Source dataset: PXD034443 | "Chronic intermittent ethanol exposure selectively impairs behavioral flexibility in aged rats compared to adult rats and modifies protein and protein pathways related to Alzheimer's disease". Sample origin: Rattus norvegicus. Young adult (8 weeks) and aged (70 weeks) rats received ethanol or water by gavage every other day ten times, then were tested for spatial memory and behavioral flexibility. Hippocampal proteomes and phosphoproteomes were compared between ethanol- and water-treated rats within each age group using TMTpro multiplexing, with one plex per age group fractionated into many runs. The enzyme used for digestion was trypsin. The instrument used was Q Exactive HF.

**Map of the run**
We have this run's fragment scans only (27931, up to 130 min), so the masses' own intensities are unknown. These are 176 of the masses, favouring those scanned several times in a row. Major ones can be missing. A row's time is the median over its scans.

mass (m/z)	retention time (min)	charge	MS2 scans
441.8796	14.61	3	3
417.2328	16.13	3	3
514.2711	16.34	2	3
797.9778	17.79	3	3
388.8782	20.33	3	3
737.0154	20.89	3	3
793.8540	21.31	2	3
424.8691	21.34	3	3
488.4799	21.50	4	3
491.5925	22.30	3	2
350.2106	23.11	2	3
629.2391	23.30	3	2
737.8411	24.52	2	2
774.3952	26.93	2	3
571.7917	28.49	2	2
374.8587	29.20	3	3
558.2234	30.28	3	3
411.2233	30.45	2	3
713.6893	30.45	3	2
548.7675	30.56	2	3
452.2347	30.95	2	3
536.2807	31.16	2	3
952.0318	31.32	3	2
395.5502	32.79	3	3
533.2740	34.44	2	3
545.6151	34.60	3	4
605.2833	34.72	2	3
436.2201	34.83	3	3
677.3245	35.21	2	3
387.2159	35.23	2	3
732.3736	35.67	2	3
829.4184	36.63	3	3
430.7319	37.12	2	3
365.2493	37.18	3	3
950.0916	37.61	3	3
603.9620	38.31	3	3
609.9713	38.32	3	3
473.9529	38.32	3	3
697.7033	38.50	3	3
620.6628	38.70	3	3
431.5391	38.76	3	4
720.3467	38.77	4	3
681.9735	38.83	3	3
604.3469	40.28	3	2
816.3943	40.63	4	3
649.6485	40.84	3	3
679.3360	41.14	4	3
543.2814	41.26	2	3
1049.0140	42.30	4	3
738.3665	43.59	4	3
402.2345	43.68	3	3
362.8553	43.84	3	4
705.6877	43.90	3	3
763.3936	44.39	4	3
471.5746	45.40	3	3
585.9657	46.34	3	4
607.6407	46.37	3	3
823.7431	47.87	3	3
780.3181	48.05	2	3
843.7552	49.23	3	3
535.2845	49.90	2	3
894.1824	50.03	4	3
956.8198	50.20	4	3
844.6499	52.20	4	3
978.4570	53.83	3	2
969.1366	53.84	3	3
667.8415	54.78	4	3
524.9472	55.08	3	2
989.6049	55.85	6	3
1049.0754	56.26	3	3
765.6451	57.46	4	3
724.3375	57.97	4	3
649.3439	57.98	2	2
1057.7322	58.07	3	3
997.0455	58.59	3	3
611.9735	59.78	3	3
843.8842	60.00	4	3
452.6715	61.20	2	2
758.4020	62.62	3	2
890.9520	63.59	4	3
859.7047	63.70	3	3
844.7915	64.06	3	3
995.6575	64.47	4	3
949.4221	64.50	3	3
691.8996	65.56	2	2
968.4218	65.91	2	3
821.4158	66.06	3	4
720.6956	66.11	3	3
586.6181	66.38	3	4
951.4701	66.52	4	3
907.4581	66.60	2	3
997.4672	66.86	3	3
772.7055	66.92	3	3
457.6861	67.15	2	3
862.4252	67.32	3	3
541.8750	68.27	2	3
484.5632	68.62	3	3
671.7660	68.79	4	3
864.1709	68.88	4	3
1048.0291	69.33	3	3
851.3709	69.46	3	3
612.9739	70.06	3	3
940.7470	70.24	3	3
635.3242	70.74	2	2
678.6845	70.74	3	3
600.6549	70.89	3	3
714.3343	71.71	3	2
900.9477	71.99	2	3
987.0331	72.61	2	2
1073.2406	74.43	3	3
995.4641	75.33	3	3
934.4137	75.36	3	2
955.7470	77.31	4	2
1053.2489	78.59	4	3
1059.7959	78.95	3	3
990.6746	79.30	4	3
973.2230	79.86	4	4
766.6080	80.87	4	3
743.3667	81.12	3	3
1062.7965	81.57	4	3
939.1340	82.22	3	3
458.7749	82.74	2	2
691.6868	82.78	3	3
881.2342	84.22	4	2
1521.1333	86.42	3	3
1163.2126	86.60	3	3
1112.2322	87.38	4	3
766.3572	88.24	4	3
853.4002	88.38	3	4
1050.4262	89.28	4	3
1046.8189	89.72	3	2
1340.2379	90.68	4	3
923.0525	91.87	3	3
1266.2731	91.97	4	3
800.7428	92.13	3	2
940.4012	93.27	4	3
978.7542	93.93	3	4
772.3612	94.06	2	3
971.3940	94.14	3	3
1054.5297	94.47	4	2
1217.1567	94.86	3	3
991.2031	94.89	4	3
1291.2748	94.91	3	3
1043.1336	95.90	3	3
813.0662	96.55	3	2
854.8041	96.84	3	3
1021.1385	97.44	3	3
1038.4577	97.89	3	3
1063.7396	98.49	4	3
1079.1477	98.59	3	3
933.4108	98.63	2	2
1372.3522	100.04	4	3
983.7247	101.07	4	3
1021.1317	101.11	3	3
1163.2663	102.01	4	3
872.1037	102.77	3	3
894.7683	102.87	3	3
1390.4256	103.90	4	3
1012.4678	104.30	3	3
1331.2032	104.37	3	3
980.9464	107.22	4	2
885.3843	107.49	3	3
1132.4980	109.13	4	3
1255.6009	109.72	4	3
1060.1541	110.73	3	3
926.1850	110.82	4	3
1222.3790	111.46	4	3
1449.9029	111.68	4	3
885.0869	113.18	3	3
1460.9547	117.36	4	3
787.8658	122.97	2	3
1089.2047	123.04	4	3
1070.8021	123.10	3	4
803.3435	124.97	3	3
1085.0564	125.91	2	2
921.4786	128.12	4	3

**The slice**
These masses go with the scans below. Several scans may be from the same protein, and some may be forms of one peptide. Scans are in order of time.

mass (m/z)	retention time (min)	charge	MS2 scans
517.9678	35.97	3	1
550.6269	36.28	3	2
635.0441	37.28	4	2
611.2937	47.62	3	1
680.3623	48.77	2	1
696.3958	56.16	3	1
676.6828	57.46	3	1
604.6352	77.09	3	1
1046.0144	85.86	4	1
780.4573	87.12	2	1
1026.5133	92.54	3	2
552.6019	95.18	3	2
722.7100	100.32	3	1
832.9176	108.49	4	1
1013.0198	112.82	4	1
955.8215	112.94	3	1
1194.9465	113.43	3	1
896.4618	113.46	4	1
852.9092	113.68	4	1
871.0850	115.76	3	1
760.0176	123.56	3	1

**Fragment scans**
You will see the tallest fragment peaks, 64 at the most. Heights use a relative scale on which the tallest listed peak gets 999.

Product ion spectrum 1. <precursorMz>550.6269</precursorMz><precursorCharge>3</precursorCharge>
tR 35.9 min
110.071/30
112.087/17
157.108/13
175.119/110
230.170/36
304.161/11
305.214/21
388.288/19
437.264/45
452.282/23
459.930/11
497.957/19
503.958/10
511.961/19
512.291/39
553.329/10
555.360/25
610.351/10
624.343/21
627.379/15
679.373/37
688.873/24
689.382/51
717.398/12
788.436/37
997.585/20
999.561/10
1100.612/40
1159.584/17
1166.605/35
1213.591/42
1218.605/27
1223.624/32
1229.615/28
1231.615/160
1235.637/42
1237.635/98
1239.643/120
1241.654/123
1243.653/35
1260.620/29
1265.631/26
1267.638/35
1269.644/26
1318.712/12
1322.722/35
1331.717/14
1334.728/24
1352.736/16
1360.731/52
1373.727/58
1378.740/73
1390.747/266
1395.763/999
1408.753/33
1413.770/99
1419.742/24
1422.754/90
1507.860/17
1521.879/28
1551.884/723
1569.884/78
Best candidate: (+304.21)-FTGS(+79.97)HK(+304.21)ER
Match confidence: probable
From: Tubulin polymerization-promoting protein (Tppp, D3ZQL7)
Matched peaks: 175.119 is y1, 437.264 is y4^2, 1100.612 is y7-H3PO4, 679.373 is b4-H3PO4, 110.071 is Imm-H, 452.282 is b1, 305.214 is whole tag, 112.087 is Imm-R-NH3, 157.108 is y1-H2O, 304.161 is y2, 610.351 is b3, 553.329 is b2, 999.561 is y6-H3PO4

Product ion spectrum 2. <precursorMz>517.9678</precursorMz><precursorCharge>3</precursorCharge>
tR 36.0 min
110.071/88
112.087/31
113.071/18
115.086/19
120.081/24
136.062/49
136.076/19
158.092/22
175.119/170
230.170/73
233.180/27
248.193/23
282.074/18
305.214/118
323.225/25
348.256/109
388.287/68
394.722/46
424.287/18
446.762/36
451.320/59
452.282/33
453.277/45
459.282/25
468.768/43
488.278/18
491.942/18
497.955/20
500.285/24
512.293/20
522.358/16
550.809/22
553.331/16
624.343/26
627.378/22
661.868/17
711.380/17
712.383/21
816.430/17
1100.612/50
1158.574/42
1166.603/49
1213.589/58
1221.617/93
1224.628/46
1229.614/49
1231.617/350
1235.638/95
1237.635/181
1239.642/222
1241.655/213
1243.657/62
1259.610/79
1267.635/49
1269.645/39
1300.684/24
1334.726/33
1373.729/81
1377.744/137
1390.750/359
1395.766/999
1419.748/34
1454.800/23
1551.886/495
Best candidate: (+304.21)-FTGS(-18.01)HK(+304.21)ER
Match confidence: outside chance
Close rivals: (+304.21)-FTGSHK(+304.21)E(-18.01)R, outside chance
From: Tubulin polymerization-promoting protein (Tppp, D3ZQL7), if the peptide is right
Matched peaks under the best match: 1551.886 is prec, 175.119 is y1, 305.214 is whole tag, 110.071 is Imm-H, 1100.612 is y7, 452.282 is b1, 112.087 is Imm-R-NH3, 120.081 is Imm-F, 500.285 is y6^2, 550.809 is y7^2, 158.092 is y1-NH3, 512.293 is prec-NH3^3, 424.287 is a1, 816.430 is b5, 553.331 is b2

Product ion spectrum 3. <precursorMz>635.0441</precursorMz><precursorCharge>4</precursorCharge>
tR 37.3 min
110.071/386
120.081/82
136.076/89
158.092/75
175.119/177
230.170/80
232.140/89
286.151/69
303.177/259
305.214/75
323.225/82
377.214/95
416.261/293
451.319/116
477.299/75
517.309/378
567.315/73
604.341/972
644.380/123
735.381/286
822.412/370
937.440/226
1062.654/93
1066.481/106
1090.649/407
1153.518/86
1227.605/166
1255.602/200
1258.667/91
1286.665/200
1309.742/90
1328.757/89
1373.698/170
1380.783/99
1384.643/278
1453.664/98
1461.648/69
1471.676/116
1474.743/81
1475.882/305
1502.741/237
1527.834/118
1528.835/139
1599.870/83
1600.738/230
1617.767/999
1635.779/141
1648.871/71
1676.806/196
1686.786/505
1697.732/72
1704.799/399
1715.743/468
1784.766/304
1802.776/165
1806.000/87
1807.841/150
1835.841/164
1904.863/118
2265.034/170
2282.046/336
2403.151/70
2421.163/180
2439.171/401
Best candidate: (+304.21)-RNS(+79.97)YRGHESEDSMSTLAGR
Match confidence: secure
From: Neogenin (Neo1, P97603)
Matched peaks: 1617.767 is b11-H3PO4, 604.341 is y6, 1715.743 is b11, 1704.799 is b12-H3PO4, 110.071 is Imm-H, 517.309 is y5, 822.412 is y8, 1784.766 is b12-H2O, 416.261 is y4, 735.381 is y7, 1384.643 is b8, 303.177 is y3, 1502.741 is b10-H3PO4, 937.440 is y9, 1255.602 is b7, 1286.665 is b8-H3PO4, 175.119 is y1, 1373.698 is b9-H3PO4, 1227.605 is a7, 1802.776 is b12, 1835.841 is b13-H3PO4, 644.380 is b3-H3PO4, 1471.676 is b9, 1066.481 is y10, 1453.664 is b9-H2O, 136.076 is Imm-Y, 232.140 is y2, 1153.518 is y11, 305.214 is whole tag, 158.092 is y1-NH3, 1697.732 is b11-H2O, 286.151 is y3-NH3

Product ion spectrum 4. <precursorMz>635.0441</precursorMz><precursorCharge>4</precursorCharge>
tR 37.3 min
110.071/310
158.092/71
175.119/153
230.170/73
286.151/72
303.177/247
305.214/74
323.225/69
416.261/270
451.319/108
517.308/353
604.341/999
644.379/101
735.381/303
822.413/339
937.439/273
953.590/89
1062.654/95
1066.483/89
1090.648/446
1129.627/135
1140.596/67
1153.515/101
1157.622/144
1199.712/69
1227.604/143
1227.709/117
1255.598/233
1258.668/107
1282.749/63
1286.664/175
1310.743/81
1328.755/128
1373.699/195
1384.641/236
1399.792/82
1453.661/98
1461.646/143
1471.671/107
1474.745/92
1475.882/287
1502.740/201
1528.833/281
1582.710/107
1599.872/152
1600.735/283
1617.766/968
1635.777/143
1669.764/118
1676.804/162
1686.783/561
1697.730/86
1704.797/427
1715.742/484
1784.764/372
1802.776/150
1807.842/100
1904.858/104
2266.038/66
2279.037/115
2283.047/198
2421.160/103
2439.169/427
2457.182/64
The same precursor as scan 3 and at about the same time. Recurring here: that scan's y4, y5, y6, y7, y8, y9, y10 and y11.
Best candidate: (+304.21)-RNS(+79.97)YRGHESEDSMSTLAGR
Match confidence: secure
From: Neogenin (Neo1, P97603)
Matched peaks: 604.341 is y6, 1617.766 is b11-H3PO4, 1715.742 is b11, 1704.797 is b12-H3PO4, 1784.764 is b12-H2O, 517.308 is y5, 822.413 is y8, 110.071 is Imm-H, 735.381 is y7, 937.439 is y9, 416.261 is y4, 303.177 is y3, 1384.641 is b8, 1255.598 is b7, 1502.740 is b10-H3PO4, 1373.699 is b9-H3PO4, 1286.664 is b8-H3PO4, 175.119 is y1, 1802.776 is b12, 1157.622 is b7-H3PO4, 1227.604 is a7, 1471.671 is b9, 1582.710 is b10-H2O, 644.379 is b3-H3PO4, 1153.515 is y11, 1453.661 is b9-H2O, 1066.483 is y10, 1697.730 is b11-H2O, 305.214 is whole tag, 286.151 is y3-NH3, 158.092 is y1-NH3

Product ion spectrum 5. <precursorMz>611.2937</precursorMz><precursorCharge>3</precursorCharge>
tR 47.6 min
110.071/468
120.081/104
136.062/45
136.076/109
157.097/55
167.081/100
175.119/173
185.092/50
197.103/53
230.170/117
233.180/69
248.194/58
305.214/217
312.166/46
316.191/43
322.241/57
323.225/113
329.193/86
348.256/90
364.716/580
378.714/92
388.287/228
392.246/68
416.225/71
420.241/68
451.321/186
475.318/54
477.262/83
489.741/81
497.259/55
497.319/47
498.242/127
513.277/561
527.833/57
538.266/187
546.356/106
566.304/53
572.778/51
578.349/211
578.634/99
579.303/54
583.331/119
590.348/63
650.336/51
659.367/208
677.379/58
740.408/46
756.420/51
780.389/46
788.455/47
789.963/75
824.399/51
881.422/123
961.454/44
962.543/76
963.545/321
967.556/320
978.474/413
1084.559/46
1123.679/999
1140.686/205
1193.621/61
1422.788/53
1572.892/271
Best candidate: (+304.21)-DGLS(+79.97)PPGSSHPSPGR
Match confidence: secure
From: Tetratricopeptide repeat protein 28 (Ttc28, A0A8I5ZTF5)
Matched peaks: 513.277 is y5, 110.071 is Imm-H, 978.474 is y10, 305.214 is whole tag, 659.367 is b4-H3PO4, 538.266 is y11^2, 175.119 is y1, 881.422 is y9, 578.634 is prec-H3PO4^3, 329.193 is y3, 477.262 is b2, 489.741 is y10^2, 416.225 is y4, 392.246 is a1, 420.241 is b1, 590.348 is b3, 824.399 is y8, 756.420 is b5-H3PO4, 650.336 is y6, 572.778 is y12-H3PO4^2, 780.389 is b14-H3PO4^2, 1084.559 is b9-H3PO4, 312.166 is y3-NH3, 961.454 is y10-NH3

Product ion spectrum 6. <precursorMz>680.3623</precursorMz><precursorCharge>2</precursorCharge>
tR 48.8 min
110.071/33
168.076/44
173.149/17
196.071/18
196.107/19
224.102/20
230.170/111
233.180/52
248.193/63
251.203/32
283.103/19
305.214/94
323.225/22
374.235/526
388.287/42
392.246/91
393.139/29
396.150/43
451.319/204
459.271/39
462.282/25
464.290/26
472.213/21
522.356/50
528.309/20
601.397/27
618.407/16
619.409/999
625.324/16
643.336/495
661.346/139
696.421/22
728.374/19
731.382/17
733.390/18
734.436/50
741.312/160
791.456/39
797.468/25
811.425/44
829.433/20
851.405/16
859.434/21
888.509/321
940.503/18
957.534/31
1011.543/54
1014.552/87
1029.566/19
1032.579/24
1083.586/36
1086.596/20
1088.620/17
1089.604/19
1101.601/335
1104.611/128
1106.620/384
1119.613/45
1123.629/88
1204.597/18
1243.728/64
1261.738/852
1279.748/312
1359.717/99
Best candidate: (+304.21)-S(+79.97)PGDPAK(+304.21)
Match confidence: secure
From: Tubulin polymerization-promoting protein (Tppp, D3ZQL7)
Matched peaks: 619.409 is y3, 643.336 is b4-H3PO4, 888.509 is y6, 451.319 is y1, 741.312 is b4, 1359.717 is prec, 305.214 is whole tag, 522.356 is y2, 734.436 is y4, 811.425 is b6-H3PO4, 791.456 is y5, 601.397 is y3-H2O, 472.213 is b1, 528.309 is b3-H3PO4

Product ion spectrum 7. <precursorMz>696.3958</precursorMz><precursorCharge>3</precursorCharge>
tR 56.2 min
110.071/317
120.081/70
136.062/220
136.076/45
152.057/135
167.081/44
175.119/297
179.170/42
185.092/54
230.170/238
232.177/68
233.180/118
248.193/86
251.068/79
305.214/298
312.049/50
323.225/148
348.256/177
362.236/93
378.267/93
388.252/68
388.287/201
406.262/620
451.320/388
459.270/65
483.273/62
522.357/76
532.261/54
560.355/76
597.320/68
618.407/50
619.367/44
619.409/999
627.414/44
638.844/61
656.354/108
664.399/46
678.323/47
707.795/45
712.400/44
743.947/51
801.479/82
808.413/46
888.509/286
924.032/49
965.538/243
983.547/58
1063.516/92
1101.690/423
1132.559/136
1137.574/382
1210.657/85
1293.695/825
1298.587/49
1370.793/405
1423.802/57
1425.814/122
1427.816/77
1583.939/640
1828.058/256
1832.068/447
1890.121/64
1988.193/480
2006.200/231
Against scan 6, the neutral mass is about 727.46 Da heavier. The peaks in common include that scan's y1, y2, y3 and y6.
Best candidate: (+304.21)-TPPK(+304.21)S(+79.97)PGDPAK(+304.21)
Match confidence: secure
From: Tubulin polymerization-promoting protein (Tppp, D3ZQL7)
Matched peaks: 619.409 is y3, 1583.939 is y10-H3PO4, 406.262 is b1, 1101.690 is b5-H3PO4, 1370.793 is b8-H3PO4, 451.320 is y1, 305.214 is whole tag, 888.509 is y6, 378.267 is a1, 522.357 is y2, 743.947 is y9-H3PO4^2, 627.414 is internal-PPK(+304.21)

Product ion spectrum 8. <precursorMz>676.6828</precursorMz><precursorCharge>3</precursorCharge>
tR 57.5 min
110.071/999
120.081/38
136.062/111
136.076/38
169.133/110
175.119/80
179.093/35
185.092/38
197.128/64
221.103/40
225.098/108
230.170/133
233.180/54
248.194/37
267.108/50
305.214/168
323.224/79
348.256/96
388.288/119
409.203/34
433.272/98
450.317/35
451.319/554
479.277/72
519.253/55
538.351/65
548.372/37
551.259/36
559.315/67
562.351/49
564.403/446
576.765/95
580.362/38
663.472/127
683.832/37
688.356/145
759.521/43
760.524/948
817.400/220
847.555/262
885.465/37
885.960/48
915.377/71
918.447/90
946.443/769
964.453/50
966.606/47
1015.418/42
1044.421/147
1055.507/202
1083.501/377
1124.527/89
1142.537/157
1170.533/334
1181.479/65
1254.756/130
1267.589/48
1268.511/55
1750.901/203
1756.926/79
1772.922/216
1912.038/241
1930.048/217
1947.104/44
Best candidate: (+304.21)-QGS(+79.97)EEEHSPVLK(+304.21)
Match confidence: secure
From: Synaptotagmin-like 2 (Sytl2, A0ABK0LHV2)
Matched peaks: 110.071 is Imm-H, 760.524 is y4, 946.443 is b6-H3PO4, 451.319 is y1, 564.403 is y2, 1083.501 is b7-H3PO4, 1170.533 is b8-H3PO4, 847.555 is y5, 817.400 is b5-H3PO4, 305.214 is whole tag, 1044.421 is b6, 688.356 is b4-H3PO4, 663.472 is y3, 169.133 is internal-PV-CO, 225.098 is internal-HS, 433.272 is b1, 915.377 is b5, 559.315 is b3-H3PO4, 1181.479 is b7, 197.128 is internal-PV, 1268.511 is b8, 267.108 is internal-EH, 1267.589 is b9-H3PO4, 966.606 is y6-H2O, 185.092 is internal-SP, 683.832 is b10-H3PO4^2

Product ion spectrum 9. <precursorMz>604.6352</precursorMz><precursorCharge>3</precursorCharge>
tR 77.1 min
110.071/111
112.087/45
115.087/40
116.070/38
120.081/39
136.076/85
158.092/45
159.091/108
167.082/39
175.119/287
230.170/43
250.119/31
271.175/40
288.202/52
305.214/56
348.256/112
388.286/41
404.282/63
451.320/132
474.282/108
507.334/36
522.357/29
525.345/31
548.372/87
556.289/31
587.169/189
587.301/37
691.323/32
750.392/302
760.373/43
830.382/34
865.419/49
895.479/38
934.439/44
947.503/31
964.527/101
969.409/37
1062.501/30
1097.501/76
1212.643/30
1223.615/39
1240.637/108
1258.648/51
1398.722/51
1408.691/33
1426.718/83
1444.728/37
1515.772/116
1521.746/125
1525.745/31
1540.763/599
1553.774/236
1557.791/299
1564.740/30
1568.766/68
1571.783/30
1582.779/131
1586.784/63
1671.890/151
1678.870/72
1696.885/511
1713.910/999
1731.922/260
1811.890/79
Best candidate: (+304.21)-RRYS(+79.97)DFEWLR
Match confidence: secure
From: Sorting nexin-3 (Snx3, Q5U211)
Matched peaks: 750.392 is y5, 175.119 is y1, 159.091 is Imm-W, 474.282 is y3, 1240.637 is b7-H3PO4, 964.527 is b5-H3PO4, 136.076 is Imm-Y, 1426.718 is b8-H3PO4, 1811.890 is prec, 1097.501 is y8-H3PO4, 305.214 is whole tag, 288.202 is y2, 865.419 is y6, 158.092 is y1-NH3, 112.087 is Imm-R-NH3, 934.439 is y7-H3PO4, 271.175 is y2-NH3, 120.081 is Imm-F, 1062.501 is b5

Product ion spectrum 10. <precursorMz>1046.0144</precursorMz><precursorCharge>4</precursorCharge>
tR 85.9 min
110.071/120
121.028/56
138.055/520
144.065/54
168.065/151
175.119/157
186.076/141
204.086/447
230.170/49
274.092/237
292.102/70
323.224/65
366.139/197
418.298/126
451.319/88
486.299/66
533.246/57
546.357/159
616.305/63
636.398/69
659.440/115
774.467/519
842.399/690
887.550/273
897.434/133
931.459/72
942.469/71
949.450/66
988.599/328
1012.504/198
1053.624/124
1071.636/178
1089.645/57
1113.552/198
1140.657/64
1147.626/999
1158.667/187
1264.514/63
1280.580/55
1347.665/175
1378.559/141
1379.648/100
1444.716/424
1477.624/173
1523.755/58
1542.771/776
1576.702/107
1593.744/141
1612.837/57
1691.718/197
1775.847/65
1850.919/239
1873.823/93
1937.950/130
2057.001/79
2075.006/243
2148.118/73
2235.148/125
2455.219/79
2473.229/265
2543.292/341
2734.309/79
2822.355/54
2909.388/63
Best candidate: (+304.21)-IGALDLTTSSSSSS(+79.97)PTTVHSPAASPPPHTAVPESAPADR
Match confidence: outside chance
Close rivals: (+304.21)-IGALDLTTSSSSSSPTTVHS(+79.97)PAASPPPHTAVPESAPADR, outside chance; (+304.21)-IGALDLTTSSSSSSPTTVHSPAAS(+79.97)PPPHTAVPESAPADR, outside chance; (+304.21)-IGALDLTTSSS(+79.97)SSSPTTVHSPAASPPPHTAVPESAPADR, outside chance
From: RAS protein-specific guanine nucleotide-releasing factor 2 (AABR07007642.1, A0ABK0LMJ3), if the peptide is right
Matched peaks under the best match: 842.399 is y8, 774.467 is b5, 1444.716 is y14, 988.599 is b7, 887.550 is b6, 2075.006 is y21-NH3, 1113.552 is y11, 1012.504 is y10, 1158.667 is b9-H2O, 1071.636 is b8-H2O, 1347.665 is y13, 546.357 is b3, 175.119 is y1, 418.298 is b1, 110.071 is Imm-H, 659.440 is b4, 616.305 is y6, 1523.755 is y15-H2O, 1089.645 is b8

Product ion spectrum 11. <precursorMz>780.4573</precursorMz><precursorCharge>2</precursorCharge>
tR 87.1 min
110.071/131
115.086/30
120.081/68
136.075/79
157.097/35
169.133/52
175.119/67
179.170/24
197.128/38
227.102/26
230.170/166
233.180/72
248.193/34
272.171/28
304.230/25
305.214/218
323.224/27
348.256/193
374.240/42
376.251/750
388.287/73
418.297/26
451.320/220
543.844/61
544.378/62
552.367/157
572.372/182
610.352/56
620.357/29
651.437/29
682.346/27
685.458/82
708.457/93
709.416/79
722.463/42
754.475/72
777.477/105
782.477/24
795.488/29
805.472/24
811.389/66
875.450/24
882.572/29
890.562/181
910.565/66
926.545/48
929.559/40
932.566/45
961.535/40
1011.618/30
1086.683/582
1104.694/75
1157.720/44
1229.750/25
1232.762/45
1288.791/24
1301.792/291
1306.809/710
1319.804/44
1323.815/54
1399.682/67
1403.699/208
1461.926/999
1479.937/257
Best candidate: (+304.21)-APVIS(+79.97)GVTK(+304.21)
Match confidence: secure
From: Tubulin polymerization-promoting protein (Tppp, D3ZQL7)
Matched peaks: 376.251 is b1, 1086.683 is y8-H3PO4, 451.320 is y1, 305.214 is whole tag, 348.256 is a1, 572.372 is b3, 890.562 is y6-H3PO4, 552.367 is y2, 777.477 is y5-H3PO4, 708.457 is y4, 685.458 is b4, 754.475 is b5-H3PO4, 910.565 is b7-H3PO4, 544.378 is a3, 543.844 is y8-H3PO4^2, 1011.618 is b8-H3PO4, 651.437 is y3, 875.450 is y5

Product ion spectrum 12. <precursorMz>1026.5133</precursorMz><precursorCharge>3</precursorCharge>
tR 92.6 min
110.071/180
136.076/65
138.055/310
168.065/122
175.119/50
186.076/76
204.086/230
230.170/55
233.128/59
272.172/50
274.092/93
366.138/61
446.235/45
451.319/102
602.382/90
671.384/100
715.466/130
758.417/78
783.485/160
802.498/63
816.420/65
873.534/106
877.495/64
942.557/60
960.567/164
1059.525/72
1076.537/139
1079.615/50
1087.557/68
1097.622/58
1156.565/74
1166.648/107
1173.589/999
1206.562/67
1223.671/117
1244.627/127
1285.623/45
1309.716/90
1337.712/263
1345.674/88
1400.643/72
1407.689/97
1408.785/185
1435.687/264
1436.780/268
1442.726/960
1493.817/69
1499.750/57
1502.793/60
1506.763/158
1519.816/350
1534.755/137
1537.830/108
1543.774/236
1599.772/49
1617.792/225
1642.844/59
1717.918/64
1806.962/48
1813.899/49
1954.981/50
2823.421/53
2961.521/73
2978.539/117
Best candidate: (+304.21)-SPLLSASHS(+79.97)GNVTPTAPPYLQESSPR
Match confidence: secure
From: Type 2 phosphatidylinositol 4,5-bisphosphate 4-phosphatase (Pip4p2, Q4V888)
Matched peaks: 1173.589 is y10, 1442.726 is y13, 1436.780 is b12-H3PO4, 1435.687 is b11, 1337.712 is b11-H3PO4, 1543.774 is y14, 1617.792 is b13-H2O, 110.071 is Imm-H, 960.567 is b7, 1506.763 is a12, 1076.537 is y9, 1534.755 is b12, 715.466 is b4, 1244.627 is y11, 1223.671 is b10-H3PO4, 1537.830 is b13-H3PO4, 1166.648 is b9-H3PO4, 873.534 is b6, 1407.689 is a11, 602.382 is b3, 1345.674 is y12, 1156.565 is y10-NH3, 816.420 is y7, 136.076 is Imm-Y, 802.498 is b5, 942.557 is b7-H2O, 1642.844 is y15, 1097.622 is b8, 1079.615 is b8-H2O, 175.119 is y1, 272.172 is y2, 1813.899 is y17, 1806.962 is b16-H3PO4, 446.235 is y4

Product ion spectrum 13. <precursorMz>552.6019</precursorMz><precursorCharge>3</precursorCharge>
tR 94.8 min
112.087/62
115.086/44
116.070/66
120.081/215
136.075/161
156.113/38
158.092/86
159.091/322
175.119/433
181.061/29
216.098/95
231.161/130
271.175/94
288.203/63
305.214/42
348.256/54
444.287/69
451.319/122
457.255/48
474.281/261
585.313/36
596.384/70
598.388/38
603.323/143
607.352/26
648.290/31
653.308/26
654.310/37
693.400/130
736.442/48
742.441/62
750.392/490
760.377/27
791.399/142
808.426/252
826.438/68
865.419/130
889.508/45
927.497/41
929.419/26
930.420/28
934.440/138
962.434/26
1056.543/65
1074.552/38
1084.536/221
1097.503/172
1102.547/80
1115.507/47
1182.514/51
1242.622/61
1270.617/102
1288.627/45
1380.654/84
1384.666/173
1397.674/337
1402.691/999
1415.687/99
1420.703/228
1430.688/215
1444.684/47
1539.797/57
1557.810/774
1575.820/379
Against scan 9, the neutral mass is about 156.10 Da lighter. Recurring here: scan 9's y1, y2, y3, y5 and y6.
Best candidate: (+304.21)-RYS(+79.97)DFEWLR
Match confidence: secure
From: Sorting nexin-3 (Snx3, Q5U211)
Matched peaks: 750.392 is y5, 175.119 is y1, 159.091 is Imm-W, 474.281 is y3, 808.426 is b4-H3PO4, 1084.536 is b6-H3PO4, 120.081 is Imm-F, 1097.503 is y8-H3PO4, 136.075 is Imm-Y, 603.323 is y4, 934.440 is y7-H3PO4, 231.161 is b1^2, 865.419 is y6, 693.400 is b3-H3PO4, 1270.617 is b7-H3PO4, 271.175 is y2-NH3, 158.092 is y1-NH3, 596.384 is a2, 288.203 is y2, 112.087 is Imm-R-NH3, 1182.514 is b6, 457.255 is y3-NH3, 305.214 is whole tag, 585.313 is y4-H2O, 607.352 is b2-NH3

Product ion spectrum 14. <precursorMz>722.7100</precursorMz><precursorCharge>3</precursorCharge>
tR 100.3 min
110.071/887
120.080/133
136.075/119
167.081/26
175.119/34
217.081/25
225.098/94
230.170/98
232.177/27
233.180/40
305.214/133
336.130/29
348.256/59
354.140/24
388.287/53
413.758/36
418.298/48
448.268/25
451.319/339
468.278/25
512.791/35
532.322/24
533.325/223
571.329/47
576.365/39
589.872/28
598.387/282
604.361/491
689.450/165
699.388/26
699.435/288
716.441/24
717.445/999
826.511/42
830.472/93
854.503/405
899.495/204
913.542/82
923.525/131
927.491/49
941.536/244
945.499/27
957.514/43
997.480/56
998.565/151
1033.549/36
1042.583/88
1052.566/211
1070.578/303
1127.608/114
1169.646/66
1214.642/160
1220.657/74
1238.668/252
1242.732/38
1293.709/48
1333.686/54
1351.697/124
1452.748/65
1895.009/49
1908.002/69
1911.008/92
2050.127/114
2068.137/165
Best candidate: (+304.21)-LDAIHSEVS(+79.97)MTFK(+304.21)
Match confidence: secure
From: Neuropeptide Y receptor type 2 (Npy2r, Q9ERC0)
Matched peaks: 717.445 is b4, 110.071 is Imm-H, 604.361 is b3, 854.503 is b5, 451.319 is y1, 1070.578 is b7, 699.435 is y3, 598.387 is y2, 1238.668 is b9-H3PO4, 941.536 is b6, 533.325 is b2, 1052.566 is b7-H2O, 899.495 is y5-H3PO4, 689.450 is a4, 1214.642 is y8-H3PO4, 998.565 is y6-H3PO4, 305.214 is whole tag, 120.080 is Imm-F, 923.525 is b6-H2O, 1351.697 is y9-H3PO4, 1127.608 is y7-H3PO4, 225.098 is internal-HS, 830.472 is y4, 1042.583 is a7, 913.542 is a6, 1169.646 is b8, 997.480 is y5, 418.298 is b1, 826.511 is a5, 576.365 is a3, 336.130 is internal-HSE-H2O, 217.081 is internal-SE, 354.140 is internal-HSE

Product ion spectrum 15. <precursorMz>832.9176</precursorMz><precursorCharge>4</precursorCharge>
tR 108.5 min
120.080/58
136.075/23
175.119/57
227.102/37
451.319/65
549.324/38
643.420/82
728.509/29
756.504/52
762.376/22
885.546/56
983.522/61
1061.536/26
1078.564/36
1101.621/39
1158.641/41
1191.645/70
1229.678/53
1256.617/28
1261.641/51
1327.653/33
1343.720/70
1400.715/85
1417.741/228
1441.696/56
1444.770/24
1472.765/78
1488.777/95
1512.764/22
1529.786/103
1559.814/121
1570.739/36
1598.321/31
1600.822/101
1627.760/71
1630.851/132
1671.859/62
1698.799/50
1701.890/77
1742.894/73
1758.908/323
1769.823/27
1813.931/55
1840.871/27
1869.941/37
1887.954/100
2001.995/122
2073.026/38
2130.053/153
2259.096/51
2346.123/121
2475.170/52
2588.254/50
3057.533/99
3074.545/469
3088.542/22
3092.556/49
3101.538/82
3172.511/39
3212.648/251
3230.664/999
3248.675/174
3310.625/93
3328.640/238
Best candidate: (+304.21)-RLS(+79.97)LESEGANEGAAAAPELSALEEAFRR
Match confidence: secure
From: Tubulin polymerization-promoting protein (Tppp, D3ZQL7)
Matched peaks: 1758.908 is y17, 3328.640 is prec, 1417.741 is y12, 2130.053 is y21, 1630.851 is y15, 2001.995 is y19, 2346.123 is y23, 1559.814 is y14, 1529.786 is b12-H3PO4, 1600.822 is b13-H3PO4, 1887.954 is y18, 1488.777 is y13, 1400.715 is y12-NH3, 643.420 is b3-H3PO4, 1472.765 is b11-H3PO4, 1701.890 is y16, 1742.894 is b15-H3PO4, 1627.760 is b12, 1191.645 is y10, 1343.720 is b10-H3PO4, 1671.859 is b14-H3PO4, 983.522 is b5, 120.080 is Imm-F, 175.119 is y1, 885.546 is b5-H3PO4, 1441.696 is b10, 1813.931 is b16-H3PO4, 1229.678 is b9-H3PO4, 2475.170 is y24, 756.504 is b4-H3PO4, 2259.096 is y22, 2588.254 is y25, 1698.799 is b13, 1158.641 is b8-H3PO4, 1101.621 is b7-H3PO4, 2073.026 is y20, 549.324 is y4, 227.102 is internal-PE, 1869.941 is y18-H2O, 1570.739 is b11, 1078.564 is y9, 1327.653 is b9, 1256.617 is b8, 1840.871 is b15, 1769.823 is b14, 1061.536 is y9-NH3

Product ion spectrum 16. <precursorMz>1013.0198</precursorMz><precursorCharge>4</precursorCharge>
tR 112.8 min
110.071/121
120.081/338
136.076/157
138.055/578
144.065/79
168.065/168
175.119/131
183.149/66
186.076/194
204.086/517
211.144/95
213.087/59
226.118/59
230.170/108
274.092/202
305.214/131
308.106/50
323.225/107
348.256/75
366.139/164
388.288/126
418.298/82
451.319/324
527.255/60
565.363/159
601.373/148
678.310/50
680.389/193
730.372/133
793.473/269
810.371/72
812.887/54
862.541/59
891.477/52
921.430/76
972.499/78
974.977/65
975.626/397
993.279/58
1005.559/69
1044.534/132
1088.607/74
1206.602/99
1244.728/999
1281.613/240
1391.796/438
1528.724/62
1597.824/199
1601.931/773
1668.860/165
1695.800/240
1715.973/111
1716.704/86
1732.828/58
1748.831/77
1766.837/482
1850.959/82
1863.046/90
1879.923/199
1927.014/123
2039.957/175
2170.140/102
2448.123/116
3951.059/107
Best candidate: (+304.21)-ARS(+79.97)PQELDQGTGAALC(+57.02)FFNPLFPGDLGPTK(+304.21)R
Match confidence: secure
From: Ras and Rab interactor 1 (Rin1, P97680)
Matched peaks: 1244.728 is y9, 1601.931 is y12, 1766.837 is b14, 1391.796 is y10, 975.626 is y6, 120.081 is Imm-F, 1281.613 is b8, 1695.800 is b13, 1879.923 is b15, 1597.824 is b13-H3PO4, 2039.957 is b16, 1668.860 is b14-H3PO4, 601.373 is b3-H3PO4, 175.119 is y1, 305.214 is whole tag, 2448.123 is b19, 1715.973 is y13, 2170.140 is y16, 211.144 is internal-PL, 1863.046 is y14, 1748.831 is b14-H2O, 348.256 is a1, 1005.559 is y15^2, 183.149 is internal-PL-CO, 1528.724 is b25-H2O^2, 527.255 is b6^2, 862.541 is y5, 226.118 is internal-PQ, 812.887 is b12^2, 891.477 is b15-H3PO4^2, 308.106 is internal-C(+57.02)F

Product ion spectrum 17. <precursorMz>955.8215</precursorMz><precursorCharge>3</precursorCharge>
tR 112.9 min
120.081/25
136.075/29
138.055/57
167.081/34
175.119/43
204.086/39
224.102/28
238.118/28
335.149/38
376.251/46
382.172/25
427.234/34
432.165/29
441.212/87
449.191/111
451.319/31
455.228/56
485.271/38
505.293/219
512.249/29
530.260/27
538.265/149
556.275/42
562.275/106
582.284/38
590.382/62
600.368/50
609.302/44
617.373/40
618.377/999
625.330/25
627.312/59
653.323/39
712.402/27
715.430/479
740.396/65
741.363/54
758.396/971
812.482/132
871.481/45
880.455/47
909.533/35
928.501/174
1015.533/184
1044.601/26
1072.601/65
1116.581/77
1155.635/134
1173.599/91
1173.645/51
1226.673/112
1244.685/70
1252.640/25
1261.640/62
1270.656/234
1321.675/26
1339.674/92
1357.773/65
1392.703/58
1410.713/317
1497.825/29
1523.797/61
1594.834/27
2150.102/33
Best candidate: (+304.21)-AELPPPYTAIAS(+79.97)PGTSGIPVINC(+57.02)R
Match confidence: secure
From: Type 2 phosphatidylinositol 4,5-bisphosphate 4-phosphatase (Pip4p2, Q4V888)
Matched peaks: 618.377 is b3, 758.396 is y6, 715.430 is b4, 1410.713 is y14-H3PO4, 1270.656 is y12, 505.293 is b2, 1015.533 is y9, 928.501 is y8, 1155.635 is b8-H2O, 812.482 is b5, 1226.673 is b9-H2O, 449.191 is y3, 562.275 is y4, 1339.674 is y13-H3PO4, 1173.599 is y11, 1116.581 is y10, 1244.685 is b9, 1357.773 is b10, 1072.601 is b7, 590.382 is a3, 1523.797 is y15-H3PO4, 627.312 is y12-NH3^2, 455.228 is internal-PPPY, 741.363 is y6-NH3, 1173.645 is b8, 600.368 is b3-H2O, 376.251 is b1, 871.481 is y7, 175.119 is y1, 556.275 is internal-PPPYT, 335.149 is y2, 909.533 is b6, 2150.102 is y21-H3PO4, 136.075 is Imm-Y, 432.165 is y3-NH3, 1497.825 is b12-H3PO4, 530.260 is internal-PPYTA, 1594.834 is y16-H3PO4, 1044.601 is a7, 1252.640 is y12-H2O

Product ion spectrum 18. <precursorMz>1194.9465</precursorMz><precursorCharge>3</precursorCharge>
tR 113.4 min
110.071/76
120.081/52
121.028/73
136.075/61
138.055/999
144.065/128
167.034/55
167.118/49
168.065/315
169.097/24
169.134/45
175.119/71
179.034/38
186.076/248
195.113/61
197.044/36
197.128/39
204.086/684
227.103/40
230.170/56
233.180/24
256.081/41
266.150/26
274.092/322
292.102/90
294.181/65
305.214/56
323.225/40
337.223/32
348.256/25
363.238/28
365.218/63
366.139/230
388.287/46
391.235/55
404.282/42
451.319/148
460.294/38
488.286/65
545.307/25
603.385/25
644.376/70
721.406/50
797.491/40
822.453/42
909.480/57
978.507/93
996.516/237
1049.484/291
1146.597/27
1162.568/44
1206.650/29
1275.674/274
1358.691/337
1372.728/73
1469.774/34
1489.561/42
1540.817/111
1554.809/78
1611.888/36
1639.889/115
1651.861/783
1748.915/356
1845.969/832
Best candidate: (+304.21)-VSTETSSPLS(+79.97)PPAVPPPPVPVLPGTSSSQTER
Match confidence: secure
From: Ras and Rab interactor 1 (Rin1, P97680)
Matched peaks: 1845.969 is y18, 1651.861 is y16, 1748.915 is y17, 1358.691 is y13, 1049.484 is y10, 1275.674 is b10-H3PO4, 996.516 is b7, 1639.889 is b14-H3PO4, 1540.817 is b13-H3PO4, 978.507 is b7-H2O, 1554.809 is y15, 1372.728 is b11-H3PO4, 175.119 is y1, 488.286 is internal-PPPPV, 294.181 is internal-VPP, 365.218 is internal-PPAV, 195.113 is internal-PP, 909.480 is b6, 305.214 is whole tag, 391.235 is internal-VPPP, 721.406 is b4, 167.118 is internal-PP-CO, 169.134 is internal-VP-CO, 1162.568 is y11, 822.453 is b5, 404.282 is b1, 197.128 is internal-VP, 1469.774 is b12-H3PO4, 1206.650 is b9, 266.150 is internal-PPA, 603.385 is internal-PPVPVL, 169.097 is internal-PA

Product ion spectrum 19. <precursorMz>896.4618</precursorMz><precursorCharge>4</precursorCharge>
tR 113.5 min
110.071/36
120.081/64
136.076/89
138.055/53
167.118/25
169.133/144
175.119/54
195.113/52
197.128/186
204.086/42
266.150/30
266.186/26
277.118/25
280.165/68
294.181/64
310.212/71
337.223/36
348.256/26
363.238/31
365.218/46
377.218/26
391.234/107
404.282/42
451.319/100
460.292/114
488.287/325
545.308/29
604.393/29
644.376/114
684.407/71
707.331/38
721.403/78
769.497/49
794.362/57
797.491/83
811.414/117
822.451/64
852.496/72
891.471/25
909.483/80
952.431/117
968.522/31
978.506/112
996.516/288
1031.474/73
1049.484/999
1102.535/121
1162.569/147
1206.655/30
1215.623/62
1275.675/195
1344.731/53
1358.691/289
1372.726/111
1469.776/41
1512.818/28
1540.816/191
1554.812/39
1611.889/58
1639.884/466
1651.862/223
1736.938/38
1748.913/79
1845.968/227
Same neutral mass as scan 18, at another charge and at about the same time. The peaks in common include that scan's y1, y10, y11, y13, y15, y16, y17 and y18.
Best candidate: (+304.21)-VSTETSSPLS(+79.97)PPAVPPPPVPVLPGTSSSQTER
Match confidence: secure
From: Ras and Rab interactor 1 (Rin1, P97680)
Matched peaks: 1049.484 is y10, 1639.884 is b14-H3PO4, 488.287 is internal-PPPPV, 1358.691 is y13, 996.516 is b7, 1845.968 is y18, 1651.862 is y16, 1275.675 is b10-H3PO4, 1540.816 is b13-H3PO4, 197.128 is internal-VP, 1162.569 is y11, 169.133 is internal-VP-CO, 952.431 is y9, 978.506 is b7-H2O, 1372.726 is b11-H3PO4, 391.234 is internal-VPPP, 909.483 is b6, 1748.913 is y17, 721.403 is b4, 1031.474 is y10-H2O, 310.212 is internal-PVL, 822.451 is b5, 294.181 is internal-VPP, 794.362 is y7, 175.119 is y1, 195.113 is internal-PP, 365.218 is internal-PPAV, 404.282 is b1, 1469.776 is b12-H3PO4, 1554.812 is y15, 707.331 is y6, 1736.938 is b15-H3PO4, 968.522 is a7, 1206.655 is b9, 266.150 is internal-PPA, 891.471 is b6-H2O, 167.118 is internal-PP-CO

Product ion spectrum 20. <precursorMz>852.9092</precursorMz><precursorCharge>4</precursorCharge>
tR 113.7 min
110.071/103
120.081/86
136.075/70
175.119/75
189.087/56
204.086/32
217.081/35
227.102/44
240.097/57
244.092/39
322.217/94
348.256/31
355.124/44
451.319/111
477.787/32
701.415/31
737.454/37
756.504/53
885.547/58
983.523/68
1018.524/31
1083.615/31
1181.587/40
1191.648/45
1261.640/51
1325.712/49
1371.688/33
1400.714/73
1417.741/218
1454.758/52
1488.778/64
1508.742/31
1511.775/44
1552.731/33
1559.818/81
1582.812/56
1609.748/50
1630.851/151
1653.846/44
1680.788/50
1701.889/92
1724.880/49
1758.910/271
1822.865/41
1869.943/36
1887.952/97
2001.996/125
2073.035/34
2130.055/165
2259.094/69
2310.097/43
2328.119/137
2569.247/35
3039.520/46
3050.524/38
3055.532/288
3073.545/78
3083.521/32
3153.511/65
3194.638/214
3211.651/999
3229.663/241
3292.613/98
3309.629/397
Against scan 15, the neutral mass is about 79.97 Da heavier. Shared peaks include scan 15's y15, y16, y17, y18, y19, y20, y21 and y22.
Best candidate: (+304.21)-RLS(+79.97)LES(+79.97)EGANEGAAAAPELSALEEAFRR
Match confidence: secure
From: Tubulin polymerization-promoting protein (Tppp, D3ZQL7)
Matched peaks: 1758.910 is y17, 1417.741 is y12, 2130.055 is y21, 1630.851 is y15, 2328.119 is y23-H3PO4, 2001.996 is y19, 1887.952 is y18, 322.217 is b3-H3PO4^2, 1701.889 is y16, 120.081 is Imm-F, 1559.818 is y14, 175.119 is y1, 1400.714 is y12-NH3, 2259.094 is y22, 983.523 is b5, 1488.778 is y13, 885.547 is b5-H3PO4, 756.504 is b4-H3PO4, 1609.748 is b12-H3PO4, 1680.788 is b13-H3PO4, 1191.648 is y10, 1822.865 is b15-H3PO4, 1181.587 is b7-H3PO4, 1869.943 is y18-H2O, 2073.035 is y20, 1552.731 is b11-H3PO4

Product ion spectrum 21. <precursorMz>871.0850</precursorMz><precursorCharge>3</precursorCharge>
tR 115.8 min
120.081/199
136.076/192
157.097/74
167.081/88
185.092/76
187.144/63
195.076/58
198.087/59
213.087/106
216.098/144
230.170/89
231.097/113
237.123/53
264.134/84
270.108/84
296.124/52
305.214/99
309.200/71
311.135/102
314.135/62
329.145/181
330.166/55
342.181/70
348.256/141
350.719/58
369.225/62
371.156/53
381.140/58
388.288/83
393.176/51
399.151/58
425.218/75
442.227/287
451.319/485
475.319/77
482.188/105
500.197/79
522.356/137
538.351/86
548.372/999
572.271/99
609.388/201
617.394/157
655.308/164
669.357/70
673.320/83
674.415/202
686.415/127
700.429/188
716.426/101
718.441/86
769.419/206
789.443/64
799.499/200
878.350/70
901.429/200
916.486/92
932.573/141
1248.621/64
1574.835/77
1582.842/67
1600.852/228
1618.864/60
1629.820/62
Best candidate: (+42.01)-ASQLQVFS(+79.97)PPSVSSSAFC(+57.02)SAK(+304.21)
Match confidence: favoured
Close rivals: (+42.01)-ASQLQVFSPPS(+79.97)VSSSAFC(+57.02)SAK(+304.21), outside chance
From: Homeodomain-interacting protein kinase 1 (Hipk1, A4L9P5)
Matched peaks under the best match: 451.319 is y1, 442.227 is b4, 769.419 is y4, 609.388 is y3, 120.081 is Imm-F, 329.145 is b3, 522.356 is y2, 311.135 is b3-H2O, 305.214 is whole tag, 916.486 is y5, 669.357 is b6, 1248.621 is y9, 393.176 is internal-SSAF

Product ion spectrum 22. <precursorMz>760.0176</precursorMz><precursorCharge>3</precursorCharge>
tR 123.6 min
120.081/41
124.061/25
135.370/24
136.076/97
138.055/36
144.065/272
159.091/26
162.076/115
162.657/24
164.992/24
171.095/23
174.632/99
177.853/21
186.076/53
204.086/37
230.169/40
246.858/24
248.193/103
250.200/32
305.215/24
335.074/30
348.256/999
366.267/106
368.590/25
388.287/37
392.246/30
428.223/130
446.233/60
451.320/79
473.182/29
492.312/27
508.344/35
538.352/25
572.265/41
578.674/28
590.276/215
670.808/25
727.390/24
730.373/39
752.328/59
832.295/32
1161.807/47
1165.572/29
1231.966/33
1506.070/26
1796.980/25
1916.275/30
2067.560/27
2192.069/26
Best candidate: unassigned

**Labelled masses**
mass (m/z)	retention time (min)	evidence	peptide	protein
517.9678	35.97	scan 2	(+304.21)-FTGS(-18.01)HK(+304.21)ER (only a guess)	Tppp, if the peptide is right
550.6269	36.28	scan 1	(+304.21)-FTGS(+79.97)HK(+304.21)ER	Tppp
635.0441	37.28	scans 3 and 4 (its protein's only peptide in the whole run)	(+304.21)-RNS(+79.97)YRGHESEDSMSTLAGR	Neo1 (rests on one peptide)
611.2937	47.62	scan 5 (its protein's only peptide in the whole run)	(+304.21)-DGLS(+79.97)PPGSSHPSPGR	Ttc28 (rests on one peptide)
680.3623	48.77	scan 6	(+304.21)-S(+79.97)PGDPAK(+304.21)	Tppp
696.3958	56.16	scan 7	(+304.21)-TPPK(+304.21)S(+79.97)PGDPAK(+304.21)	Tppp
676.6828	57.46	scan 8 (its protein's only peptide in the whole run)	(+304.21)-QGS(+79.97)EEEHSPVLK(+304.21)	Sytl2 (rests on one peptide)
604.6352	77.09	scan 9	(+304.21)-RRYS(+79.97)DFEWLR	Snx3
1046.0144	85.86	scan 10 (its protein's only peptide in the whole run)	(+304.21)-IGALDLTTSSSSSS(+79.97)PTTVHSPAASPPPHTAVPESAPADR (only a guess)	RAS protein-specific guanine nucleotide-releasing factor 2 (A0ABK0LMJ3), if the peptide is right (rests on one peptide)
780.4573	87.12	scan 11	(+304.21)-APVIS(+79.97)GVTK(+304.21)	Tppp
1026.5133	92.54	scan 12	(+304.21)-SPLLSASHS(+79.97)GNVTPTAPPYLQESSPR	Pip4p2
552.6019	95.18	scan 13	(+304.21)-RYS(+79.97)DFEWLR	Snx3
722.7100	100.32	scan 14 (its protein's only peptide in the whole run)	(+304.21)-LDAIHSEVS(+79.97)MTFK(+304.21)	Npy2r (rests on one peptide)
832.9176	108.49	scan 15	(+304.21)-RLS(+79.97)LESEGANEGAAAAPELSALEEAFRR	Tppp
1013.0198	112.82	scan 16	(+304.21)-ARS(+79.97)PQELDQGTGAALC(+57.02)FFNPLFPGDLGPTK(+304.21)R	Rin1
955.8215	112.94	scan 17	(+304.21)-AELPPPYTAIAS(+79.97)PGTSGIPVINC(+57.02)R	Pip4p2
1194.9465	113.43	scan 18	(+304.21)-VSTETSSPLS(+79.97)PPAVPPPPVPVLPGTSSSQTER	Rin1
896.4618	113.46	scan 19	(+304.21)-VSTETSSPLS(+79.97)PPAVPPPPVPVLPGTSSSQTER	Rin1
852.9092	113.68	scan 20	(+304.21)-RLS(+79.97)LES(+79.97)EGANEGAAAAPELSALEEAFRR	Tppp
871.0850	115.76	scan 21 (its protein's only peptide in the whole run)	(+42.01)-ASQLQVFS(+79.97)PPSVSSSAFC(+57.02)SAK(+304.21) (site uncertain)	Hipk1 (rests on one peptide)
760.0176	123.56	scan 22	unknown	-

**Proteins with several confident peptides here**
- Scans 1, 6, 7, 11, 15 and 20: 5 peptides of Tubulin polymerization-promoting protein (Tppp, D3ZQL7). These scans cover residues 15-25, 29-56, 147-155 and 171-178 of its 218 residues. Scan 2 may belong here too.
- Scans 9 and 13: 2 peptides of Sorting nexin-3 (Snx3, Q5U211). These scans cover residues 69-78 of its 162 residues.
- Scans 12 and 17: 2 peptides of Type 2 phosphatidylinositol 4,5-bisphosphate 4-phosphatase (Pip4p2, Q4V888). These scans cover residues 10-59 of its 257 residues.
- Scans 16, 18 and 19: 2 peptides of Ras and Rab interactor 1 (Rin1, P97680). These scans cover residues 207-237 and 248-279 of its 774 residues.